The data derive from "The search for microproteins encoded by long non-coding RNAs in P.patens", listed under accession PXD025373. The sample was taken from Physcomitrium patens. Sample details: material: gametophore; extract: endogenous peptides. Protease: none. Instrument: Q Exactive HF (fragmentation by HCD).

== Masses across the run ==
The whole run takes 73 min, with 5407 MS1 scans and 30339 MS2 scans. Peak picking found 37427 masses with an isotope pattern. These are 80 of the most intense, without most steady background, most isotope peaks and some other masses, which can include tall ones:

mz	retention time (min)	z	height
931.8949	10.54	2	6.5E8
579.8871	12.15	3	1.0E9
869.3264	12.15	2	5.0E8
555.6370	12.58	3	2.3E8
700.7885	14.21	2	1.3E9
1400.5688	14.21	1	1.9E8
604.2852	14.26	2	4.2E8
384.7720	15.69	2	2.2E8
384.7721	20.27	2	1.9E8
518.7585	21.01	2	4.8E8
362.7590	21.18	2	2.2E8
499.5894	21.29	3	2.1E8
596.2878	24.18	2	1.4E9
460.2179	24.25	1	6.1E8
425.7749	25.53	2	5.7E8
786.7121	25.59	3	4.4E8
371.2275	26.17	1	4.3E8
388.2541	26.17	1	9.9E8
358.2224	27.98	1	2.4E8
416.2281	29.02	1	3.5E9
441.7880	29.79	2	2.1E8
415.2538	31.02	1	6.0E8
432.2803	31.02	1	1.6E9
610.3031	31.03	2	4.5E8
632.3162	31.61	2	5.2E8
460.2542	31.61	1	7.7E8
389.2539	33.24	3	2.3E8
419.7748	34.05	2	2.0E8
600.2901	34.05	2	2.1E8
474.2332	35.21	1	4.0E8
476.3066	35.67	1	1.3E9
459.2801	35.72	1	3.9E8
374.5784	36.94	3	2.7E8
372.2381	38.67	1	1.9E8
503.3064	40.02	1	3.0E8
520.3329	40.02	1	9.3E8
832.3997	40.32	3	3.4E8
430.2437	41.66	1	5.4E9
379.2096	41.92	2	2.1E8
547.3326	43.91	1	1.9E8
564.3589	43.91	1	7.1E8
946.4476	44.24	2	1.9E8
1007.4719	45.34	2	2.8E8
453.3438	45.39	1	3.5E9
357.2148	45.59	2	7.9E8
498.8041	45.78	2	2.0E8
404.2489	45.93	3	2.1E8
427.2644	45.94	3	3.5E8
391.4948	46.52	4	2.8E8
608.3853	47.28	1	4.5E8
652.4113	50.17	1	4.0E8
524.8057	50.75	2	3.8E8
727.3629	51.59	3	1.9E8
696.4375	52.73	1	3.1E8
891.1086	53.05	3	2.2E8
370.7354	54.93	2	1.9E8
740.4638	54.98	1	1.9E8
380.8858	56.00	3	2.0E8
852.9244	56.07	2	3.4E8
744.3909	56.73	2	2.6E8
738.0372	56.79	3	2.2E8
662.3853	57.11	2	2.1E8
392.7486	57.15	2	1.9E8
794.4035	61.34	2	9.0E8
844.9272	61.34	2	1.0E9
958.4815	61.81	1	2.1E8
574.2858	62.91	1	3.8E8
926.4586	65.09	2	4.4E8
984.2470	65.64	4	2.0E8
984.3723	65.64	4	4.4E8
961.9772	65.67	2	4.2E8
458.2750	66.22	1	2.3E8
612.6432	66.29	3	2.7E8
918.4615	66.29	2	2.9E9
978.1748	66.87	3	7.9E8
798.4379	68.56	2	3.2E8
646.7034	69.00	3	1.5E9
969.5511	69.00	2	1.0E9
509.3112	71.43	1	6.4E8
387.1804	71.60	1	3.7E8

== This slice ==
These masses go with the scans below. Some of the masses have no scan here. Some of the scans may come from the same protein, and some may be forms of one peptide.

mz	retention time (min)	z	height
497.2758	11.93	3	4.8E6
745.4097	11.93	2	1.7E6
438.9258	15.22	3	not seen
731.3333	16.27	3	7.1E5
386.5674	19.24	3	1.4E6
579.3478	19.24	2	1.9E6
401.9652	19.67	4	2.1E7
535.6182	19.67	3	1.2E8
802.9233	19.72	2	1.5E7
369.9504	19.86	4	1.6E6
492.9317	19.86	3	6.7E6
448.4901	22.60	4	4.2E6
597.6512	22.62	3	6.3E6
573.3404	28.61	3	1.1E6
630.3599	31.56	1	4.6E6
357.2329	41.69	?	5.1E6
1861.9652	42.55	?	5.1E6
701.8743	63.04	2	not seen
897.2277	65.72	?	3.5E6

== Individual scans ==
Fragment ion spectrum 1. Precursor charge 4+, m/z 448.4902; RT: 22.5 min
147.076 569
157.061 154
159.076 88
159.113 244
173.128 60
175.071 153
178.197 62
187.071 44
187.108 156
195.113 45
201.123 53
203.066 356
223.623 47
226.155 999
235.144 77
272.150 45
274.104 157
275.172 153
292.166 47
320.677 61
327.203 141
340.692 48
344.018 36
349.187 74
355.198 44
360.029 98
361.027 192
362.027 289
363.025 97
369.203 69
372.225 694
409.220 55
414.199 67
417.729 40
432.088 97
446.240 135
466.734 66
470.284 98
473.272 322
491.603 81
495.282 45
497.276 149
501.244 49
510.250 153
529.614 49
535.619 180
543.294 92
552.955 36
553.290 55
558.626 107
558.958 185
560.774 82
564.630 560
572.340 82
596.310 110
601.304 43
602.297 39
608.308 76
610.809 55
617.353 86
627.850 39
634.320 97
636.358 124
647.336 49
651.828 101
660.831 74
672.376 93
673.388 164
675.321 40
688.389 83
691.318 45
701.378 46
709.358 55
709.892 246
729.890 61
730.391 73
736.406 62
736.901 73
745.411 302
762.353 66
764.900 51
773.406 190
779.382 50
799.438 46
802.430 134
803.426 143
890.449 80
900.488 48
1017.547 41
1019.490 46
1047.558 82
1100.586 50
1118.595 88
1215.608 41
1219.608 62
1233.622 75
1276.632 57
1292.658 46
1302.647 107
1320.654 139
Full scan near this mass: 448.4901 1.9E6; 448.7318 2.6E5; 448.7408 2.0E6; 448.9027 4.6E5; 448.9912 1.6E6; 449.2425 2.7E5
Labelled peaks:
- y(3), 372.23
- y(1), 147.08
- y(15)³⁺, 564.63
- y(4), 473.27
- y(13)²⁺, 745.41
- y(12)²⁺, 709.89
- a(2), 159.11
- y(14)³⁺, 535.62
- y(6), 673.39
- internal SDA, 274.10
- b(2), 187.11
- y(2), 275.17
- y(13)³⁺, 497.28
- internal TPK, 327.20
- y(7), 802.43
- y(11)²⁺, 636.36
- internal NRAK, 470.28
- y(5), 572.34
- y(13)-NH3²⁺, 736.90
- y(13)-H2O²⁺, 736.41
- b(11), 1219.61
- y(12)-NH3²⁺, 701.38
- y(3)-NH3, 355.20
- b(11)-H2O²⁺, 601.30
- y(11)-NH3²⁺, 627.85
Leading candidate: VSDAFNRAKETVTPKQ
Confidence: 0.99
Other contenders: none close
Source protein: Uncharacterized protein (LOC112289950, A9SU25)
Probable second peptide in the scan: GPPPPPPPPPPPSN/3 at m/z 448.90, with b(4) 349.19, y(4) 414.20, b(5) 446.24, b(6) 543.29, y(6) 608.31

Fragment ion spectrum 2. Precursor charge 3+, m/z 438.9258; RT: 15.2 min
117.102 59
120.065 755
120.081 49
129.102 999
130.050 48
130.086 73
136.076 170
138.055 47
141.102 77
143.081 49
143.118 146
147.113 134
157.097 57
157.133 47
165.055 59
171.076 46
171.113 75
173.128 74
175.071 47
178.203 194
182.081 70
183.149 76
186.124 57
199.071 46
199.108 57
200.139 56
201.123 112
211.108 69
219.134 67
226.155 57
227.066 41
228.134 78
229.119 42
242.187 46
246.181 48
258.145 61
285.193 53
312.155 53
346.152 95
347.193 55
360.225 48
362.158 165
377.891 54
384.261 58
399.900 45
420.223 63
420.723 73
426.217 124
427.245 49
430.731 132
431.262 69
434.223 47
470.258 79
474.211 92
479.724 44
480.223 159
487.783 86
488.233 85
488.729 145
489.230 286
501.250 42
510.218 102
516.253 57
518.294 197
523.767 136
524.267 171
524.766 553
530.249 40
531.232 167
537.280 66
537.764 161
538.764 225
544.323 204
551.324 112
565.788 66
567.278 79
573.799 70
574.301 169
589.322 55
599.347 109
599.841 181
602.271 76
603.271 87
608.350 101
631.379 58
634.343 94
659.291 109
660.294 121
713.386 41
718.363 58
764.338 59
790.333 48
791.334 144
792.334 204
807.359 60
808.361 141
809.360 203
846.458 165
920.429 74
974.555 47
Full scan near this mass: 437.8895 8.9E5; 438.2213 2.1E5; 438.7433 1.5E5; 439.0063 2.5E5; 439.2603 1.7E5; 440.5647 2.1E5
Labelled peaks: none
Leading candidate: not identified

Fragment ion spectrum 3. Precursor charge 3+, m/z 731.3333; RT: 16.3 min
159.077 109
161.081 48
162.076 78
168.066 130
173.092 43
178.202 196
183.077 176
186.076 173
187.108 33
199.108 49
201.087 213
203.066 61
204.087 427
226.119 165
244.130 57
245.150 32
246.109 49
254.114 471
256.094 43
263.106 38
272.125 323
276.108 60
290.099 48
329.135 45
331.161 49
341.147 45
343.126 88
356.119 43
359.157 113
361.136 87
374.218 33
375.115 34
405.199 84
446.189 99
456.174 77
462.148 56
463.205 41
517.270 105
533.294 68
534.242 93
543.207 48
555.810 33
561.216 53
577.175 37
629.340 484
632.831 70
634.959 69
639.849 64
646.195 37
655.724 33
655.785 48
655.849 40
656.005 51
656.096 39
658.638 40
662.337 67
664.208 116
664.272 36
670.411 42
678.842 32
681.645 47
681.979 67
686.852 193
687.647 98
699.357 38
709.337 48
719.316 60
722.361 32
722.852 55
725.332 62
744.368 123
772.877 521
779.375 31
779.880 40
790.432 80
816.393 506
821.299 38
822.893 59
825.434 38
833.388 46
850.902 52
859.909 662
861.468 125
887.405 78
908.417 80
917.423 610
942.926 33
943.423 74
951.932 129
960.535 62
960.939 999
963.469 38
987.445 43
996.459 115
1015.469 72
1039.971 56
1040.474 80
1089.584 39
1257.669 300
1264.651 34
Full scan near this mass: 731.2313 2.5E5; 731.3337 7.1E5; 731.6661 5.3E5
Labelled peaks:
- y(19)²⁺, 960.94
- b(17)²⁺, 859.91
- b(18)²⁺, 917.42
- b(15)²⁺, 772.88
- b(16)²⁺, 816.39
- y(2)-H2O, 226.12
- y(19)-H2O²⁺, 951.93
- y(3), 359.16
- b(18)-H2O²⁺, 908.42
- y(4)-H2O, 456.17
- y(10)-NH3, 1015.47
- y(14)²⁺, 725.33
- y(2), 244.13
- y(5), 561.22
- b(17)-H2O²⁺, 850.90
- internal SSD, 290.10
- y(5)-H2O, 543.21
- y(3)-H2O, 341.15
- b(14)²⁺, 722.36
Leading candidate: RDSPASETCGRIVATSSDDPQ
Confidence: 0.90
Other contenders: none close
Source protein: Uncharacterized protein (PHYPA_025641, A9U0X9)

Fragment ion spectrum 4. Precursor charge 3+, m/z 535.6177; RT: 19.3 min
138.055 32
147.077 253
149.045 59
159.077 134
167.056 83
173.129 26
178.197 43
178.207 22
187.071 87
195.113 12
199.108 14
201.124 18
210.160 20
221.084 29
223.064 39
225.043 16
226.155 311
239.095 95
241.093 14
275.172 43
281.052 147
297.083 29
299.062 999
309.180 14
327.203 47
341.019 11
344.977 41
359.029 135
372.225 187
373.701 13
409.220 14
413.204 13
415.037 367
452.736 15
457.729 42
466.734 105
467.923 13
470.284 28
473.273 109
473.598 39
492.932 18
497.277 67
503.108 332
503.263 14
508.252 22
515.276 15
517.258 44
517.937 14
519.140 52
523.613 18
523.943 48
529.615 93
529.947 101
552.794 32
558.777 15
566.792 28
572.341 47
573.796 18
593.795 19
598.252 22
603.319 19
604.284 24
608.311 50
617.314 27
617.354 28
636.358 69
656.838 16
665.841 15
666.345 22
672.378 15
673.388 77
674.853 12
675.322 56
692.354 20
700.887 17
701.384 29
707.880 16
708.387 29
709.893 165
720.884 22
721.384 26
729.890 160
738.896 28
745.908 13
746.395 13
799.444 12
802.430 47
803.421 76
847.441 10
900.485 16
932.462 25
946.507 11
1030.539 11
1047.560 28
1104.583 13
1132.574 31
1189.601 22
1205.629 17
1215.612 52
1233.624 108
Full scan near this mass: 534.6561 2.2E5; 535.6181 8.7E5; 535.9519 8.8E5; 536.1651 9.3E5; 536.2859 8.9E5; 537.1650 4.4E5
Against scan 1, this peptide measures about 186.10 Da lighter. Shared peaks include scan 1's y(3), y(4), y(5), y(6), y(7), y(11)²⁺, y(12)²⁺ and y(13)³⁺. Shifted by that mass, divided by the ion's charge: scan 1's y(14)³⁺ to 473.60 (y(12)³⁺ here).
Labelled peaks:
- y(1), 147.08
- y(3), 372.23
- y(12)²⁺, 709.89
- b(13)²⁺, 729.89
- a(2), 159.08
- y(4), 473.27
- b(11), 1233.62
- b(8)²⁺, 466.73
- parent-NH3³⁺, 529.95
- parent-H2O³⁺, 529.62
- b(2), 187.07
- y(6), 673.39
- b(7), 803.42
- y(11)²⁺, 636.36
- y(13)³⁺, 497.28
- b(6), 675.32
- b(11)-H2O, 1215.61
- b(11)-H2O²⁺, 608.31
- y(7), 802.43
- internal TPK, 327.20
- y(5), 572.34
- b(9)²⁺, 517.26
- y(2), 275.17
- b(8)-H2O²⁺, 457.73
- y(12)³⁺, 473.60
- b(10), 1132.57
- y(12)-NH3²⁺, 701.38
- b(10)²⁺, 566.79
- internal NRAK, 470.28
- b(11)²⁺, 617.31
- b(13)-H2O²⁺ 13C, 721.38
- b(8), 932.46
- b(5), 604.28
- b(12)²⁺ 13C, 666.35
- b(9)-H2O²⁺, 508.25
- b(13)-H2O²⁺, 720.88
- y(12)-H2O²⁺, 700.89
- a(11), 1205.63
- b(12)-H2O²⁺, 656.84
- b(12)²⁺, 665.84
- a(10), 1104.58
Leading candidate: DAFNRAKETVTPKQ
Confidence: 0.99
Other contenders: none close
Source protein: Uncharacterized protein (LOC112289950, A9SU25)

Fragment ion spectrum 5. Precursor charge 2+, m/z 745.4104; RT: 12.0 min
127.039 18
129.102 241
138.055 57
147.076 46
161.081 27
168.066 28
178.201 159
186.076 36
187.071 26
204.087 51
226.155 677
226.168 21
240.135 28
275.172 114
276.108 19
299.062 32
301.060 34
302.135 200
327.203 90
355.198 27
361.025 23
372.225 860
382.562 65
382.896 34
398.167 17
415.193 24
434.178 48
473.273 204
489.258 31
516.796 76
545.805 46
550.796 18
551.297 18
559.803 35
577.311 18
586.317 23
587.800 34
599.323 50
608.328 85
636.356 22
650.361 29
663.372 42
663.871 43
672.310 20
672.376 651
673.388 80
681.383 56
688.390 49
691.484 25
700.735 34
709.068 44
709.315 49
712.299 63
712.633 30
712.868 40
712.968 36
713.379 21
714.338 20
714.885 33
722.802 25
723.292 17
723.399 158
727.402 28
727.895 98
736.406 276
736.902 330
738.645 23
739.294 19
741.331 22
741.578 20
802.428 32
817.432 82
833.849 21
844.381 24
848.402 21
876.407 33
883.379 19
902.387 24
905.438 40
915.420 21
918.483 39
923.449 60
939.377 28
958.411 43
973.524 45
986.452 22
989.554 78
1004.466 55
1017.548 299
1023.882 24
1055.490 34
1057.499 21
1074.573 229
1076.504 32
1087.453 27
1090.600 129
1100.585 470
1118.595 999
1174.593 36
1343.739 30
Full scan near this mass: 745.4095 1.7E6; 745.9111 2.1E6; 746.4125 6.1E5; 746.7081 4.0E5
Relative to scan 4, the neutral mass is about 115.03 Da lighter. The peaks in common include that scan's y(1), y(2), y(3), y(4), y(6), y(7) and y(11)²⁺. Shifted by that mass: scan 4's b(5) to 489.26 (b(4) here), b(7) to 688.39 (b(6) here), b(8) to 817.43 (b(7) here), b(10) to 1017.55 (b(9) here), b(11) to 1118.60 (b(10) here).
Labelled peaks:
- b(10), 1118.60
- y(3), 372.23
- internal PK, 226.16
- b(12)²⁺, 672.38
- b(10)-H2O, 1100.59
- parent-NH3²⁺, 736.90
- b(9), 1017.55
- parent-H2O²⁺, 736.41
- y(4), 473.27
- a(10), 1090.60
- y(2), 275.17
- internal TPK, 327.20
- b(11)²⁺, 608.33
- b(7), 817.43
- y(6), 673.39
- a(9), 989.55
- b(11)-H2O²⁺, 599.32
- b(6), 688.39
- y(1), 147.08
- b(12)-H2O²⁺ 13C, 663.87
- b(12)-H2O²⁺, 663.37
- b(8), 918.48
- b(10)²⁺, 559.80
- y(7), 802.43
- b(4), 489.26
- b(12), 1343.74
- y(3)-NH3, 355.20
- y(11)²⁺, 636.36
- b(10)-H2O²⁺ 13C, 551.30
- b(10)-H2O²⁺, 550.80
Leading candidate: AFNRAKETVTPKQ
Confidence: 0.99
Other contenders: none close
Source protein: Uncharacterized protein (LOC112289950, A9SU25)

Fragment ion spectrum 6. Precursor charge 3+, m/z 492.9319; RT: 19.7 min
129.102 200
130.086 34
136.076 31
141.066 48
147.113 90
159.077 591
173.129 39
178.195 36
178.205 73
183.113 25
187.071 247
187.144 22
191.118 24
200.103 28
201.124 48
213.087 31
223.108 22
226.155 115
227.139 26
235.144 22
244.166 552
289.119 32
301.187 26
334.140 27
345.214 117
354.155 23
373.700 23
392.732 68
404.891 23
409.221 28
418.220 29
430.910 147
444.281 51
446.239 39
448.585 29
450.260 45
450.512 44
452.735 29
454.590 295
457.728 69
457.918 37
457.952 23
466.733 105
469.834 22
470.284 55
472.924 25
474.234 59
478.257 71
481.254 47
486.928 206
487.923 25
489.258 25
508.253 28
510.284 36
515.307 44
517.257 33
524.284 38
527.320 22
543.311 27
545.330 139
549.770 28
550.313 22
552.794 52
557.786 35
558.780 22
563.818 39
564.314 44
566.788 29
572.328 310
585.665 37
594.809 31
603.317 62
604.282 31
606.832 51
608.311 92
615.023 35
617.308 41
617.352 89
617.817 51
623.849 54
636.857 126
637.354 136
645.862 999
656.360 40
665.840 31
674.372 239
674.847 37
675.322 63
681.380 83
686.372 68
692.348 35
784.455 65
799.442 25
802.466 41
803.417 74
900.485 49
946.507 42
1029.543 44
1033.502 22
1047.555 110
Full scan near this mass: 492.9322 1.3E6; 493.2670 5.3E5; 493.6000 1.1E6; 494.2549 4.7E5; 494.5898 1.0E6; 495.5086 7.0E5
Compared with scan 4, this peptide measures about 128.06 Da lighter. The peaks in common include scan 4's b(5), b(6), b(7), b(8)²⁺, b(9)²⁺, b(10)²⁺, b(11)²⁺ and b(12)²⁺. Moved by the same mass: that scan's y(2) to 147.11 (y(1) here), y(3) to 244.17 (y(2) here), y(4) to 345.21 (y(3) here), y(5) to 444.28 (y(4) here), y(6) to 545.33 (y(5) here).
Labelled peaks:
- y(11)²⁺, 645.86
- a(2), 159.08
- y(2), 244.17
- y(10)²⁺, 572.33
- y(12)³⁺, 454.59
- b(2), 187.07
- y(6), 674.37
- parent-H2O³⁺, 486.93
- y(1)-H2O, 129.10
- y(11)³⁺, 430.91
- y(5), 545.33
- y(11)-NH3²⁺, 637.35
- y(11)-H2O²⁺, 636.86
- y(3), 345.21
- y(2)-H2O, 226.16
- b(8)²⁺, 466.73
- b(11)-H2O²⁺, 608.31
- y(1), 147.11
- y(12)²⁺, 681.38
- b(7), 803.42
- b(8)-H2O²⁺, 457.73
- y(7)-H2O²⁺, 392.73
- y(7)-H2O, 784.46
- b(6), 675.32
- internal NRAK, 470.28
- y(4), 444.28
- internal TV, 201.12
- y(10)-NH3²⁺ 13C, 564.31
- y(9)²⁺, 515.31
- y(7), 802.47
- b(11)²⁺, 617.31
- y(6)-H2O, 656.36
- internal TV-CO, 173.13
- y(10)-NH3²⁺, 563.82
- b(10)-H2O²⁺, 557.79
- y(1)-NH3, 130.09
- b(9)²⁺, 517.26
- b(12)²⁺, 665.84
- b(5), 604.28
- b(10)²⁺, 566.79
- internal FNR, 418.22
- b(9)-H2O²⁺, 508.25
- b(3), 334.14
- y(2)-NH3, 227.14
- internal TV-H2O, 183.11
- internal AFNR, 489.26
- b(9), 1033.50
- y(5)-H2O, 527.32
Leading candidate: DAFNRAKETVTPK
Confidence: 0.99
Other contenders: none close
Source protein: Uncharacterized protein (LOC112289950, A9SU25)

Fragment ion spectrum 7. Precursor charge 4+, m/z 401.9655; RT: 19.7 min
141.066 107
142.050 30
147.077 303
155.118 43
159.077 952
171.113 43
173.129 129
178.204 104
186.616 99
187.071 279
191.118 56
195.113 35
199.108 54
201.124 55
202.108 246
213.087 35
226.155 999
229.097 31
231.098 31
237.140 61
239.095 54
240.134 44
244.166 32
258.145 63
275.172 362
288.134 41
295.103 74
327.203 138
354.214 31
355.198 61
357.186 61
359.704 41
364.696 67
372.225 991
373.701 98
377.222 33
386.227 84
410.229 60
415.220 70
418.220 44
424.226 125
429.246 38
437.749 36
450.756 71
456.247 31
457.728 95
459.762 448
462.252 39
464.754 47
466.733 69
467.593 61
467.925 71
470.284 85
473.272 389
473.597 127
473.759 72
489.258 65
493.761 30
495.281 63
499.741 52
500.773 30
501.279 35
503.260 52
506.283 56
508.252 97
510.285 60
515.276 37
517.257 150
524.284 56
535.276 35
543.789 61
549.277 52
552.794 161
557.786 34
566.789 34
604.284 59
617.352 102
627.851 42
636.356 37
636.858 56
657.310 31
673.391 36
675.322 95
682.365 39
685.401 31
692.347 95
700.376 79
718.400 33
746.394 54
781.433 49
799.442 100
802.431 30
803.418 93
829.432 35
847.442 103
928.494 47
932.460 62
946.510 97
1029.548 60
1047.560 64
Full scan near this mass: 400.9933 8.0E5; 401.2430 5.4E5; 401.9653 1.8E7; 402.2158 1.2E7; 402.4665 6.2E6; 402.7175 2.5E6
Same neutral mass as scan 4, in a different charge state and at about the same time. Recurring here: that scan's y(1), y(2), y(3), y(4), y(6), y(7), y(11)²⁺ and y(12)³⁺.
Labelled peaks:
- internal PK, 226.16
- y(3), 372.23
- a(2), 159.08
- y(4), 473.27
- y(2), 275.17
- y(1), 147.08
- b(2), 187.07
- b(9)²⁺, 517.26
- internal TPK, 327.20
- internal TV-CO, 173.13
- y(12)³⁺, 473.60
- y(3)²⁺, 186.62
- b(9)-H2O²⁺, 508.25
- b(8)-H2O²⁺, 457.73
- b(6), 675.32
- b(7), 803.42
- internal NRAK, 470.28
- b(8)²⁺, 466.73
- internal AFNR, 489.26
- y(2)-NH3, 258.15
- b(8), 932.46
- y(3)-NH3, 355.20
- y(4)²⁺, 237.14
- b(5), 604.28
- y(11)²⁺ 13C, 636.86
- internal TV, 201.12
- internal TP, 199.11
- internal FNR, 418.22
- internal TP-CO, 171.11
- y(11)-NH3²⁺, 627.85
- y(11)²⁺, 636.36
- y(6), 673.39
- internal ET-H2O, 213.09
- b(10)²⁺, 566.79
- b(10)-H2O²⁺, 557.79
- y(4)-NH3, 456.25
- y(3)-H2O, 354.21
- b(6)-H2O, 657.31
- internal ET, 231.10
- y(7), 802.43
Leading candidate: DAFNRAKETVTPKQ
Confidence: 0.99
Other contenders: none close
Source protein: Uncharacterized protein (LOC112289950, A9SU25)

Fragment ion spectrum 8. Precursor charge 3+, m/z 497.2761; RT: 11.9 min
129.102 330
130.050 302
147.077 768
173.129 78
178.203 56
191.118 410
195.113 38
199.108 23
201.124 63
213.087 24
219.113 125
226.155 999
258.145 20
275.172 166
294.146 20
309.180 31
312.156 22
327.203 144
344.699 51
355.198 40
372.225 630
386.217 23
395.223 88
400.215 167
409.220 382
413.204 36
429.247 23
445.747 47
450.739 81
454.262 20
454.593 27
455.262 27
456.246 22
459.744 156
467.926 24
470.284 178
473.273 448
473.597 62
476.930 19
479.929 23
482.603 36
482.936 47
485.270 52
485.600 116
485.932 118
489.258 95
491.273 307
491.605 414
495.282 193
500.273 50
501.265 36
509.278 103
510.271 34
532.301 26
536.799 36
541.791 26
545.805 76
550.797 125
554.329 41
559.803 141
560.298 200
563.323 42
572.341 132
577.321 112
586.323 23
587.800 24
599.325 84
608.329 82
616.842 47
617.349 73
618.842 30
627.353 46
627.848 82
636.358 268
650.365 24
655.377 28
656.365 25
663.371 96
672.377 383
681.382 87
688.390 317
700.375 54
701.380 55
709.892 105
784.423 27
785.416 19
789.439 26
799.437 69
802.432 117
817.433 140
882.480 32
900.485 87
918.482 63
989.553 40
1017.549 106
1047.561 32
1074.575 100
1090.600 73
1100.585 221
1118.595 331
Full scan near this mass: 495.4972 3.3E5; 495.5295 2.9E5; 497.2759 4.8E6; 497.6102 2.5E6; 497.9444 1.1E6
Same neutral mass as scan 5, at another charge and at about the same time. The peaks in common include that scan's b(11)²⁺, b(12)²⁺, y(1), y(2), y(3), y(4), y(7) and y(11)²⁺.
Labelled peaks:
- internal PK, 226.16
- y(1), 147.08
- y(3), 372.23
- y(4), 473.27
- parent-NH3³⁺, 491.61
- a(2), 191.12
- b(12)²⁺, 672.38
- b(7)²⁺, 409.22
- b(10), 1118.60
- b(6), 688.39
- parent-H2O³⁺, 491.27
- y(1)-NH3, 130.05
- y(11)²⁺, 636.36
- b(10)-H2O, 1100.59
- b(5), 560.30
- internal NRAK, 470.28
- b(7)-H2O²⁺, 400.22
- y(2), 275.17
- b(8)²⁺, 459.74
- internal TPK, 327.20
- b(10)²⁺, 559.80
- b(7), 817.43
- y(5), 572.34
- b(10)-H2O²⁺, 550.80
- b(2), 219.11
- y(7), 802.43
- b(9), 1017.55
- y(12)²⁺, 709.89
- b(9)²⁺, 509.28
- b(12)-H2O²⁺, 663.37
- b(4), 489.26
- b(11)-H2O²⁺, 599.33
- y(11)-NH3²⁺, 627.85
- b(11)²⁺, 608.33
- b(8)-H2O²⁺, 450.74
- internal TV-CO, 173.13
- a(10), 1090.60
- internal TV, 201.12
- b(8), 918.48
- y(12)³⁺, 473.60
- y(12)-NH3²⁺, 701.38
- b(6)²⁺, 344.70
- b(9)-H2O²⁺, 500.27
- y(11)-H2O²⁺, 627.35
- y(5)-H2O, 554.33
- y(3)-NH3, 355.20
- a(9), 989.55
- y(6)-H2O, 655.38
- y(4)-H2O, 455.26
- y(7)-H2O, 784.42
- a(5), 532.30
- a(7), 789.44
- y(6)-NH3, 656.37
- internal TP, 199.11
- y(4)-NH3, 456.25
- y(2)-NH3, 258.15
Leading candidate: AFNRAKETVTPKQ
Confidence: 0.99
Other contenders: none close
Source protein: Uncharacterized protein (LOC112289950, A9SU25)

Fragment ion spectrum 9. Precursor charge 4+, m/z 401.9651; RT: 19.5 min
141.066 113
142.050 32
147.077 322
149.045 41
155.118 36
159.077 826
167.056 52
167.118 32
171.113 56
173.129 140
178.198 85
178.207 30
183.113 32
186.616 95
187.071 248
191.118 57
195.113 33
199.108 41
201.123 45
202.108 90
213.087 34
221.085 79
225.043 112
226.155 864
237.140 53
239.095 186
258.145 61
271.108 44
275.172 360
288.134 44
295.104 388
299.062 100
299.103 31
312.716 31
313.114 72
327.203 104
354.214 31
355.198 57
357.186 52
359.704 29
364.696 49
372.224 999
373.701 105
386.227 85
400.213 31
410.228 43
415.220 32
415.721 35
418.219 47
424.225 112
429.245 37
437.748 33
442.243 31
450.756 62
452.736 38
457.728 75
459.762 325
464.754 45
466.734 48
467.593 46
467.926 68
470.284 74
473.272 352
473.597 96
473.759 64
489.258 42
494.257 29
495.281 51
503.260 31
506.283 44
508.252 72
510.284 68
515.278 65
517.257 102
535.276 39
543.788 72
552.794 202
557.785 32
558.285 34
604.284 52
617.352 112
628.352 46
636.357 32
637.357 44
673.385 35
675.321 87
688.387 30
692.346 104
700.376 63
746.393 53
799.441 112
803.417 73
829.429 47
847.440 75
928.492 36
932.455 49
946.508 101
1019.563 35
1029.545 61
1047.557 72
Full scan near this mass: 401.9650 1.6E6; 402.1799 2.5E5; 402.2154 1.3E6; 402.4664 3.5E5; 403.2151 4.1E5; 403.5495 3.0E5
Same neutral mass as scan 4, in a different charge state and at about the same time. The peaks in common include that scan's b(9)²⁺, y(1), y(2), y(3), y(4), y(6), y(11)²⁺ and y(12)³⁺.
Labelled peaks:
- y(3), 372.22
- internal PK, 226.16
- a(2), 159.08
- y(2), 275.17
- y(4), 473.27
- y(1), 147.08
- b(2), 187.07
- internal TV-CO, 173.13
- internal TPK, 327.20
- b(9)²⁺, 517.26
- y(12)³⁺, 473.60
- y(3)²⁺, 186.62
- b(6), 675.32
- b(8)-H2O²⁺, 457.73
- internal NRAK, 470.28
- b(7), 803.42
- b(9)-H2O²⁺, 508.25
- y(2)-NH3, 258.15
- y(3)-NH3, 355.20
- internal TP-CO, 171.11
- y(4)²⁺, 237.14
- b(5), 604.28
- b(8), 932.46
- b(8)²⁺, 466.73
- internal FNR, 418.22
- internal TV, 201.12
- internal AFNR, 489.26
- internal TP, 199.11
- y(6), 673.39
- b(10)-H2O²⁺ 13C, 558.29
- internal TV-H2O, 183.11
- y(11)²⁺, 636.36
- b(10)-H2O²⁺, 557.79
- y(3)-H2O, 354.21
Leading candidate: DAFNRAKETVTPKQ
Confidence: 0.99
Other contenders: none close
Source protein: Uncharacterized protein (LOC112289950, A9SU25)

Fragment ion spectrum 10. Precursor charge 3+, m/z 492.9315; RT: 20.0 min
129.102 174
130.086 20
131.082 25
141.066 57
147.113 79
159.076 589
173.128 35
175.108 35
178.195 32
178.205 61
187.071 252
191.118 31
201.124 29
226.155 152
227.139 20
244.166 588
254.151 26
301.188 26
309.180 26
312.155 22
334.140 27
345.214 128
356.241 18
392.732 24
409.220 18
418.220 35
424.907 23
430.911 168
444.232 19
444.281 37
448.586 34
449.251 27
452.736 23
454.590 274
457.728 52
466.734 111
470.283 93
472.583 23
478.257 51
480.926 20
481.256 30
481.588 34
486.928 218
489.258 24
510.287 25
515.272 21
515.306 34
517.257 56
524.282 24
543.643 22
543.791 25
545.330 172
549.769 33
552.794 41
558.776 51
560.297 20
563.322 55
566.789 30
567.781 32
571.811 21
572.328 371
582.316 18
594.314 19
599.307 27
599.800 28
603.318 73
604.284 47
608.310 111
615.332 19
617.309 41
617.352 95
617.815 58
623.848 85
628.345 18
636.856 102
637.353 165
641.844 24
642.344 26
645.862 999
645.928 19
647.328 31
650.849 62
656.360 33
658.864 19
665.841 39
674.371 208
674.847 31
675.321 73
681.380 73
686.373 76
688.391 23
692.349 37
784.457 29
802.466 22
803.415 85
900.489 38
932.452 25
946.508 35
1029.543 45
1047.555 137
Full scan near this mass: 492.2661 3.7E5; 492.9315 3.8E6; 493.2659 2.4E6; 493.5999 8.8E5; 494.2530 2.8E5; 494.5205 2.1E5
Same precursor as scan 6 and at about the same time. The peaks in common include scan 6's y(6), y(7), y(9)²⁺, y(10)²⁺, y(11)²⁺, y(11)³⁺, y(12)²⁺ and y(12)³⁺.
Labelled peaks:
- y(11)²⁺, 645.86
- a(2), 159.08
- y(2), 244.17
- y(10)²⁺, 572.33
- y(12)³⁺, 454.59
- b(2), 187.07
- parent-H2O³⁺, 486.93
- y(6), 674.37
- y(1)-H2O, 129.10
- y(5), 545.33
- y(11)³⁺, 430.91
- y(11)-NH3²⁺, 637.35
- y(2)-H2O, 226.16
- y(3), 345.21
- b(11)-H2O²⁺, 608.31
- b(8)²⁺, 466.73
- y(11)-H2O²⁺, 636.86
- internal NRAK, 470.28
- b(7), 803.42
- y(1), 147.11
- y(12)²⁺, 681.38
- b(6), 675.32
- b(11)²⁺ 13C, 617.82
- b(9)²⁺, 517.26
- y(10)-H2O²⁺, 563.32
- b(8)-H2O²⁺, 457.73
- b(5), 604.28
- b(11)²⁺, 617.31
- b(12)²⁺, 665.84
- y(4), 444.28
- internal FNR, 418.22
- internal TV-CO, 173.13
- y(9)²⁺, 515.31
- y(6)-H2O, 656.36
- a(6), 647.33
- b(10)²⁺, 566.79
- internal TV, 201.12
- y(7)-H2O, 784.46
- b(3), 334.14
- b(8), 932.45
- y(7)-H2O²⁺, 392.73
- internal AFNR, 489.26
- y(7), 802.47
- y(2)-NH3, 227.14
- y(1)-NH3, 130.09
- internal RAK, 356.24
Leading candidate: DAFNRAKETVTPK
Confidence: 0.99
Other contenders: none close
Source protein: Uncharacterized protein (LOC112289950, A9SU25)

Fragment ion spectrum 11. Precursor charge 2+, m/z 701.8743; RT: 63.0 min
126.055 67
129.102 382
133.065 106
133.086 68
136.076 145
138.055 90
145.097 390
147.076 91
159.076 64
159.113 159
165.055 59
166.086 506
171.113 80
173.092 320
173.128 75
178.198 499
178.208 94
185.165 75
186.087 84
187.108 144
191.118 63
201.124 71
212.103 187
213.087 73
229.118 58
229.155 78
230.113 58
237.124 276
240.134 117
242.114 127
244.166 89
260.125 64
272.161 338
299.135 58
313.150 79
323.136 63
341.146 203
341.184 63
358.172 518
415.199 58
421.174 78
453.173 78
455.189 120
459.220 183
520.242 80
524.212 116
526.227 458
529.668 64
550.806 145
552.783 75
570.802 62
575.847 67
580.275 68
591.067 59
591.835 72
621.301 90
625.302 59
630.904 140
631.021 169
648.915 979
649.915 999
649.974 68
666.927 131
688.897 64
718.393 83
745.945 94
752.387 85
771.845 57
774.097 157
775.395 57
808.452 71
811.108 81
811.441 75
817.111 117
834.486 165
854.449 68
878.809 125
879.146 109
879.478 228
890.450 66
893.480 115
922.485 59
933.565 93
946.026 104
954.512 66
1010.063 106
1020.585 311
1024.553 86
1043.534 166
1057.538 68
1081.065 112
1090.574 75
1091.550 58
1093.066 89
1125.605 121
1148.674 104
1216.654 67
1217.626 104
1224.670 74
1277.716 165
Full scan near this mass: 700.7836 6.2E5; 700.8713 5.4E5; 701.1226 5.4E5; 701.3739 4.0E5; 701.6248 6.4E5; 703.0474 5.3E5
Labelled peaks: none
Leading candidate: unknown

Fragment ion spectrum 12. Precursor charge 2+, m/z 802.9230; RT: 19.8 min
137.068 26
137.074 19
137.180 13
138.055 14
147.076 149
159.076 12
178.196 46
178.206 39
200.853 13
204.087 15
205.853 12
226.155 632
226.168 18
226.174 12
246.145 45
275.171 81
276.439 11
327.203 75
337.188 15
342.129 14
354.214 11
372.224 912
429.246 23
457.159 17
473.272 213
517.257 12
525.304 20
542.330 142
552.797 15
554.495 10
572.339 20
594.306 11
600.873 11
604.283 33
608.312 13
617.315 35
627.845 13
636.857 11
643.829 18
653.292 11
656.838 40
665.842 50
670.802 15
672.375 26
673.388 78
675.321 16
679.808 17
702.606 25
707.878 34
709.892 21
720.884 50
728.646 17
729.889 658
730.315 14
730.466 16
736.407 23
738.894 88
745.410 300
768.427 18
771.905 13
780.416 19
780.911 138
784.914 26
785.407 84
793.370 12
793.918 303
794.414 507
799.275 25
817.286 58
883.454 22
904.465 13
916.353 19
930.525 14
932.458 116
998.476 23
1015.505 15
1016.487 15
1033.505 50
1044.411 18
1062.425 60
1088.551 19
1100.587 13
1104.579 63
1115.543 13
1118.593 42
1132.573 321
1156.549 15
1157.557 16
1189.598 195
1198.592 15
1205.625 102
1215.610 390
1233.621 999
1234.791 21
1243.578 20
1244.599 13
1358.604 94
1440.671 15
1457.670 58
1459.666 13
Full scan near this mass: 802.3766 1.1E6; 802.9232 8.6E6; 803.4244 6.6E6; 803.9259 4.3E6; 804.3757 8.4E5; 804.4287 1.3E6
The same neutral mass as scan 9, in a different charge state and at about the same time. The peaks in common include scan 9's b(6), b(8), b(9)²⁺, y(1), y(2), y(3), y(4) and y(6).
Labelled peaks:
- b(11), 1233.62
- y(3), 372.22
- b(13)²⁺, 729.89
- internal PK, 226.16
- parent-NH3²⁺, 794.41
- b(11)-H2O, 1215.61
- b(10), 1132.57
- parent-H2O²⁺, 793.92
- y(13)²⁺, 745.41
- y(4), 473.27
- y(1), 147.08
- b(8), 932.46
- a(11), 1205.63
- b(7)-H2O, 785.41
- y(2), 275.17
- y(6), 673.39
- internal TPK, 327.20
- a(10), 1104.58
- b(12)²⁺, 665.84
- b(13)-H2O²⁺, 720.88
- b(9), 1033.51
- b(12)-H2O²⁺, 656.84
- b(11)²⁺, 617.32
- b(5), 604.28
- y(13)-H2O²⁺, 736.41
- y(12)²⁺, 709.89
- y(5), 572.34
- b(6), 675.32
- b(9)-H2O, 1015.51
- b(9)-NH3, 1016.49
- y(8), 930.53
- b(11)-H2O²⁺, 608.31
- y(11)-NH3²⁺, 627.85
- b(10)-NH3, 1115.54
- a(8), 904.47
- b(9)²⁺, 517.26
- a(2), 159.08
- y(3)-H2O, 354.21
Leading candidate: DAFNRAKETVTPKQ
Confidence: 0.99
Other contenders: none close
Source protein: Uncharacterized protein (LOC112289950, A9SU25)

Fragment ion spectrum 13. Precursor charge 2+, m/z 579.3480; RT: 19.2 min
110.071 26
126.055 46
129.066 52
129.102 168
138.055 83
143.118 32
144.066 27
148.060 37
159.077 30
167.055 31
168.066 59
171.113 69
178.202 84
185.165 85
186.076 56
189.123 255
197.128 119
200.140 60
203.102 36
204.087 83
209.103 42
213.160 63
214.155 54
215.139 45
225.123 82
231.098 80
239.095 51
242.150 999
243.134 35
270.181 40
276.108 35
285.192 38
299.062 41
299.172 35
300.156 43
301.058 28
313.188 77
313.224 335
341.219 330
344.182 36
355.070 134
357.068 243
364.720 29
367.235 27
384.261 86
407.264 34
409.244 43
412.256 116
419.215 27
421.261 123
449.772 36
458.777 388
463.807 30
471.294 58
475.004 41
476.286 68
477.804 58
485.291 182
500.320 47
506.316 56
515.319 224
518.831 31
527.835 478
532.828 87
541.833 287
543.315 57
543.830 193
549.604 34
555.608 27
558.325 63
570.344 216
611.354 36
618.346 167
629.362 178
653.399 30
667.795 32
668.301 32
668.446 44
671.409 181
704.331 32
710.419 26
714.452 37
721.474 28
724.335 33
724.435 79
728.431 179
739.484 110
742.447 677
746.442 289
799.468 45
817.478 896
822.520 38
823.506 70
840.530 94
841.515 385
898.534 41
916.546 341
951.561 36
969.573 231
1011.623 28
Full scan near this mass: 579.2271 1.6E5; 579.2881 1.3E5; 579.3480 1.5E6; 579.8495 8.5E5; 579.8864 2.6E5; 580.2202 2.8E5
Labelled peaks:
- b(3), 242.15
- y(8), 817.48
- y(9)²⁺, 458.78
- y(9), 916.55
- a(4), 313.22
- b(4), 341.22
- y(7), 746.44
- b(11)²⁺, 541.83
- y(2), 189.12
- b(10), 969.57
- y(10)²⁺, 515.32
- parent-H2O²⁺, 570.34
- y(11)²⁺, 543.83
- b(10)²⁺, 485.29
- y(7)-H2O, 728.43
- y(6), 618.35
- b(5), 412.26
- b(8), 739.48
- b(9), 840.53
- b(11)-H2O²⁺, 532.83
- a(5), 384.26
- internal LV-CO, 185.17
- internal EL-H2O, 225.12
- internal TE, 231.10
- b(9)-NH3, 823.51
- y(2)-H2O, 171.11
- b(10)-H2O²⁺, 476.29
- internal LV, 213.16
- internal AK, 200.14
- y(10)-H2O²⁺, 506.32
- a(3), 214.16
- b(2), 129.07
- y(8)-H2O, 799.47
- internal EL-CO, 215.14
- b(7), 668.45
- y(3)-H2O, 300.16
- y(8)²⁺, 409.24
- y(9)-H2O, 898.53
- internal GLV, 270.18
- b(9)-H2O, 822.52
- y(9)-H2O²⁺, 449.77
- b(10)-H2O, 951.56
- internal TEL, 344.18
- internal TE-CO, 203.10
- internal EL, 243.13
- y(7)-H2O²⁺, 364.72
- b(8)-H2O, 721.47
- y(10)-H2O, 1011.62
- y(4), 419.22
Leading candidate: AGLVAKKATELG
Confidence: 0.99
Other contenders: none close
Source protein: aconitate hydratase (LOC112292402, A0A2K1JEJ8)

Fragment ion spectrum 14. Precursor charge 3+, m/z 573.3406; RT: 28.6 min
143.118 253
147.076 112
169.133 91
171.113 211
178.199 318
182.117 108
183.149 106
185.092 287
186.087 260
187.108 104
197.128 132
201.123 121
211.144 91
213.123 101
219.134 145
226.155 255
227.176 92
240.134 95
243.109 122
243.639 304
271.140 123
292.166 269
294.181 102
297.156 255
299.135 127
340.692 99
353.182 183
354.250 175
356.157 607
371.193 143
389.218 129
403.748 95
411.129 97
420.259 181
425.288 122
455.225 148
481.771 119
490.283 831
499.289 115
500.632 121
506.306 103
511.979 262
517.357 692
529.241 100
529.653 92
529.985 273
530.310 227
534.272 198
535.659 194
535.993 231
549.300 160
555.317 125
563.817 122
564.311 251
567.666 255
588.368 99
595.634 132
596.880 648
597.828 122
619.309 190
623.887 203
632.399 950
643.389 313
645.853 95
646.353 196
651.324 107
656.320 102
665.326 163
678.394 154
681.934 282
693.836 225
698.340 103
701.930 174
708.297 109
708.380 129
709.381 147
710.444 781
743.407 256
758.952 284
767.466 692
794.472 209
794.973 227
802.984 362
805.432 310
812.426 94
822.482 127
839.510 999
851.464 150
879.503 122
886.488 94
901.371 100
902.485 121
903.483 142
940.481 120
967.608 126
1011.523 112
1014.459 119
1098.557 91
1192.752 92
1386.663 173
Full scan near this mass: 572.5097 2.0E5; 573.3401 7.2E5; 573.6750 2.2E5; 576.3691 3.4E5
Labelled peaks:
- y(7), 839.51
- y(11)²⁺, 632.40
- y(13)²⁺, 710.44
- y(14)²⁺, 767.47
- y(10)²⁺, 596.88
- b(4), 356.16
- y(15)²⁺, 802.98
- y(5), 643.39
- b(2), 185.09
- y(14)-NH3²⁺, 758.95
- y(12)²⁺, 681.93
- y(14)³⁺, 511.98
- parent-NH3³⁺, 567.67
- y(15)³⁺ 13C, 535.99
- y(15)-NH3²⁺ 13C, 794.97
- y(4), 530.31
- y(15)-NH3²⁺, 794.47
- y(11)-NH3²⁺, 623.89
- y(15)³⁺, 535.66
- y(7)²⁺, 420.26
- internal PKK, 354.25
- y(13)-NH3²⁺, 701.93
- b(5), 455.23
- b(3), 299.14
- y(7)-NH3, 822.48
- y(8), 967.61
- a(3), 271.14
- internal ANG, 243.11
- b(9), 879.50
- internal APKK, 425.29
- y(10)-NH3²⁺, 588.37
- y(10), 1192.75
Leading candidate: [+42.0106]-AANGVAPKKPVLQRLN
Confidence: 0.99
Other contenders: none close
Source protein: Sucrose synthase (LOC112287296, A0A2K1JYM8)

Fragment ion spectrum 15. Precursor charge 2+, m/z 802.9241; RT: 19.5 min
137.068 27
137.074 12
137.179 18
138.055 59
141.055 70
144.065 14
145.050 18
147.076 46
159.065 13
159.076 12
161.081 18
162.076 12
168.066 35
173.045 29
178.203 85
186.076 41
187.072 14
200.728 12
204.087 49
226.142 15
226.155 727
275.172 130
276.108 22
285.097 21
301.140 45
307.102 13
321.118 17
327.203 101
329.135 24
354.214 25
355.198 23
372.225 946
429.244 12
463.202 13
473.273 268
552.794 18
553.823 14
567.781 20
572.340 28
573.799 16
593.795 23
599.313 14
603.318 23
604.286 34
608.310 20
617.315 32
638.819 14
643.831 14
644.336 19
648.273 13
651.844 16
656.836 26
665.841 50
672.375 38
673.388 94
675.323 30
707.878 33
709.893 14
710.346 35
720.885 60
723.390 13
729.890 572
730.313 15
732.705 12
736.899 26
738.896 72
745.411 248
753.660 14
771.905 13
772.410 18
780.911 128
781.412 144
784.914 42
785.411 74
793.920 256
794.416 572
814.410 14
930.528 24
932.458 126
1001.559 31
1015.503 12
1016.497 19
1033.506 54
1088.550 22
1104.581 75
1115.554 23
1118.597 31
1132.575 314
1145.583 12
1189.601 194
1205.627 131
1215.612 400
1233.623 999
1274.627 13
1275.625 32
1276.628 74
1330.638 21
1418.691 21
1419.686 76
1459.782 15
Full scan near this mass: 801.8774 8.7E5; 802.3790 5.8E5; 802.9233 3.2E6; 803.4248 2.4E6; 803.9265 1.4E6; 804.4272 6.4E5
The same neutral mass as scan 7, at another charge and at about the same time. Recurring here: scan 7's b(5), b(6), b(8), y(1), y(2), y(3), y(4) and y(6).
Labelled peaks:
- b(11), 1233.62
- y(3), 372.23
- internal PK, 226.16
- b(13)²⁺, 729.89
- parent-NH3²⁺, 794.42
- b(11)-H2O, 1215.61
- b(10), 1132.58
- y(4), 473.27
- parent-H2O²⁺, 793.92
- y(13)²⁺, 745.41
- a(11), 1205.63
- y(2), 275.17
- b(8), 932.46
- internal TPK, 327.20
- y(6), 673.39
- a(10), 1104.58
- b(7)-H2O, 785.41
- b(13)-H2O²⁺, 720.89
- b(9), 1033.51
- b(12)²⁺, 665.84
- y(1), 147.08
- b(5), 604.29
- b(11)²⁺, 617.32
- y(9), 1001.56
- b(6), 675.32
- y(5), 572.34
- b(12)-H2O²⁺, 656.84
- y(13)-NH3²⁺, 736.90
- y(3)-H2O, 354.21
- y(8), 930.53
- b(10)-NH3, 1115.55
- y(3)-NH3, 355.20
- b(11)-H2O²⁺, 608.31
- b(2), 187.07
- y(12)²⁺, 709.89
- b(9)-H2O, 1015.50
- a(2), 159.08
Leading candidate: DAFNRAKETVTPKQ
Confidence: 0.99
Other contenders: none close
Source protein: Uncharacterized protein (LOC112289950, A9SU25)

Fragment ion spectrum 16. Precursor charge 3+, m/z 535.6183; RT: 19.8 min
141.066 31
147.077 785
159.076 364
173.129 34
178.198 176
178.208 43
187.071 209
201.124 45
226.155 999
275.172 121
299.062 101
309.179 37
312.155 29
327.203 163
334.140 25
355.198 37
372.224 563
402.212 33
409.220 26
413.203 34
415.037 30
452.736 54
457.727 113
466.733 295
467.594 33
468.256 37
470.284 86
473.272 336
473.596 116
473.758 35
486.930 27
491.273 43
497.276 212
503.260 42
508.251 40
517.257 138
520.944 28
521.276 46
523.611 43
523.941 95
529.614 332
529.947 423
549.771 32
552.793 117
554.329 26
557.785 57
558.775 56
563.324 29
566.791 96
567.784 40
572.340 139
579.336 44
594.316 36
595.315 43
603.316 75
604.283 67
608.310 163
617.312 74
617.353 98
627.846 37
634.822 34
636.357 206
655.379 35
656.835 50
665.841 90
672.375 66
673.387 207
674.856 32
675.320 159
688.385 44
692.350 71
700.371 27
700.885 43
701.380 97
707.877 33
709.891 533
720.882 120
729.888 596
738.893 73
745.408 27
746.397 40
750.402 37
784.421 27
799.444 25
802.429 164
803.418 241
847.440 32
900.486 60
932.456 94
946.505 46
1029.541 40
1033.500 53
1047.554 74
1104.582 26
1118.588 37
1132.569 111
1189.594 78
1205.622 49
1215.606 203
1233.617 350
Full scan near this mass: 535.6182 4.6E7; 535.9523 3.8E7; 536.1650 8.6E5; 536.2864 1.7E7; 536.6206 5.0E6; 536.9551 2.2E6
Same neutral mass as scan 7, in a different charge state and at about the same time. Recurring here: that scan's y(1), y(2), y(3), y(4), y(6), y(7), y(11)²⁺ and y(12)³⁺.
Labelled peaks:
- internal PK, 226.16
- y(1), 147.08
- b(13)²⁺, 729.89
- y(3), 372.22
- y(12)²⁺, 709.89
- parent-NH3³⁺, 529.95
- a(2), 159.08
- b(11), 1233.62
- y(4), 473.27
- parent-H2O³⁺, 529.61
- b(8)²⁺, 466.73
- b(7), 803.42
- y(13)³⁺, 497.28
- b(2), 187.07
- y(6), 673.39
- y(11)²⁺, 636.36
- b(11)-H2O, 1215.61
- y(7), 802.43
- internal TPK, 327.20
- b(11)-H2O²⁺, 608.31
- b(6), 675.32
- y(5), 572.34
- b(9)²⁺, 517.26
- y(2), 275.17
- b(13)-H2O²⁺, 720.88
- y(12)³⁺, 473.60
- b(8)-H2O²⁺, 457.73
- b(10), 1132.57
- y(12)-NH3²⁺, 701.38
- b(10)²⁺, 566.79
- b(8), 932.46
- b(12)²⁺, 665.84
- internal NRAK, 470.28
- b(11)²⁺, 617.31
- b(5), 604.28
- b(10)-H2O²⁺, 557.79
- b(9), 1033.50
- b(12)-H2O²⁺, 656.84
- a(11), 1205.62
- internal TV, 201.12
- y(10)²⁺, 579.34
- y(12)-H2O²⁺, 700.89
- b(9)-H2O²⁺, 508.25
- y(3)-NH3, 355.20
- y(11)-NH3²⁺, 627.85
- y(6)-H2O, 655.38
- internal TV-CO, 173.13
- b(7)²⁺, 402.21
- y(7)-H2O, 784.42
- y(13)²⁺, 745.41
- a(10), 1104.58
- y(5)-H2O, 554.33
- b(3), 334.14
Leading candidate: DAFNRAKETVTPKQ
Confidence: 0.99
Other contenders: none close
Source protein: Uncharacterized protein (LOC112289950, A9SU25)

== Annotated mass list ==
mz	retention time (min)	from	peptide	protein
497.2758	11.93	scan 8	AFNRAKETVTPKQ	Uncharacterized protein (A9SU25)
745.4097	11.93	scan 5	AFNRAKETVTPKQ	Uncharacterized protein (A9SU25)
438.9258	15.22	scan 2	no label	-
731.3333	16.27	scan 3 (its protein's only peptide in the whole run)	RDSPASETCGRIVATSSDDPQ	Uncharacterized protein (A9U0X9) (rests on one peptide)
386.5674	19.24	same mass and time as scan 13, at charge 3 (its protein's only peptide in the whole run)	AGLVAKKATELG	aconitate hydratase (A0A2K1JEJ8) (rests on one peptide)
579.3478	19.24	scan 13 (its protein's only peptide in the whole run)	AGLVAKKATELG	aconitate hydratase (A0A2K1JEJ8) (rests on one peptide)
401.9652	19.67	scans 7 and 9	DAFNRAKETVTPKQ	Uncharacterized protein (A9SU25)
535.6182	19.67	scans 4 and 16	DAFNRAKETVTPKQ	Uncharacterized protein (A9SU25)
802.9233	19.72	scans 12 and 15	DAFNRAKETVTPKQ	Uncharacterized protein (A9SU25)
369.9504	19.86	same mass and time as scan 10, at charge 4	DAFNRAKETVTPK	Uncharacterized protein (A9SU25)
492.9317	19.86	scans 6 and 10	DAFNRAKETVTPK	Uncharacterized protein (A9SU25)
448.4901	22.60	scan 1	VSDAFNRAKETVTPKQ	Uncharacterized protein (A9SU25)
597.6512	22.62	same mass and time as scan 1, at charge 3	VSDAFNRAKETVTPKQ	Uncharacterized protein (A9SU25)
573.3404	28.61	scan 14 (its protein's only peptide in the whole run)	[+42.0106]-AANGVAPKKPVLQRLN	Sucrose synthase (A0A2K1JYM8) (rests on one peptide)
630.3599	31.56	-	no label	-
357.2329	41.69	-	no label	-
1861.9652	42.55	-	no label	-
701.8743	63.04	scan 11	no label	-
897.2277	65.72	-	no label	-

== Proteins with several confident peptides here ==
- Scans 1, 4, 5, 6, 7, 8, 9, 10, 12, 15 and 16: 4 peptides of Uncharacterized protein (LOC112289950, A9SU25). These scans cover residues 175-190 of its 190 residues.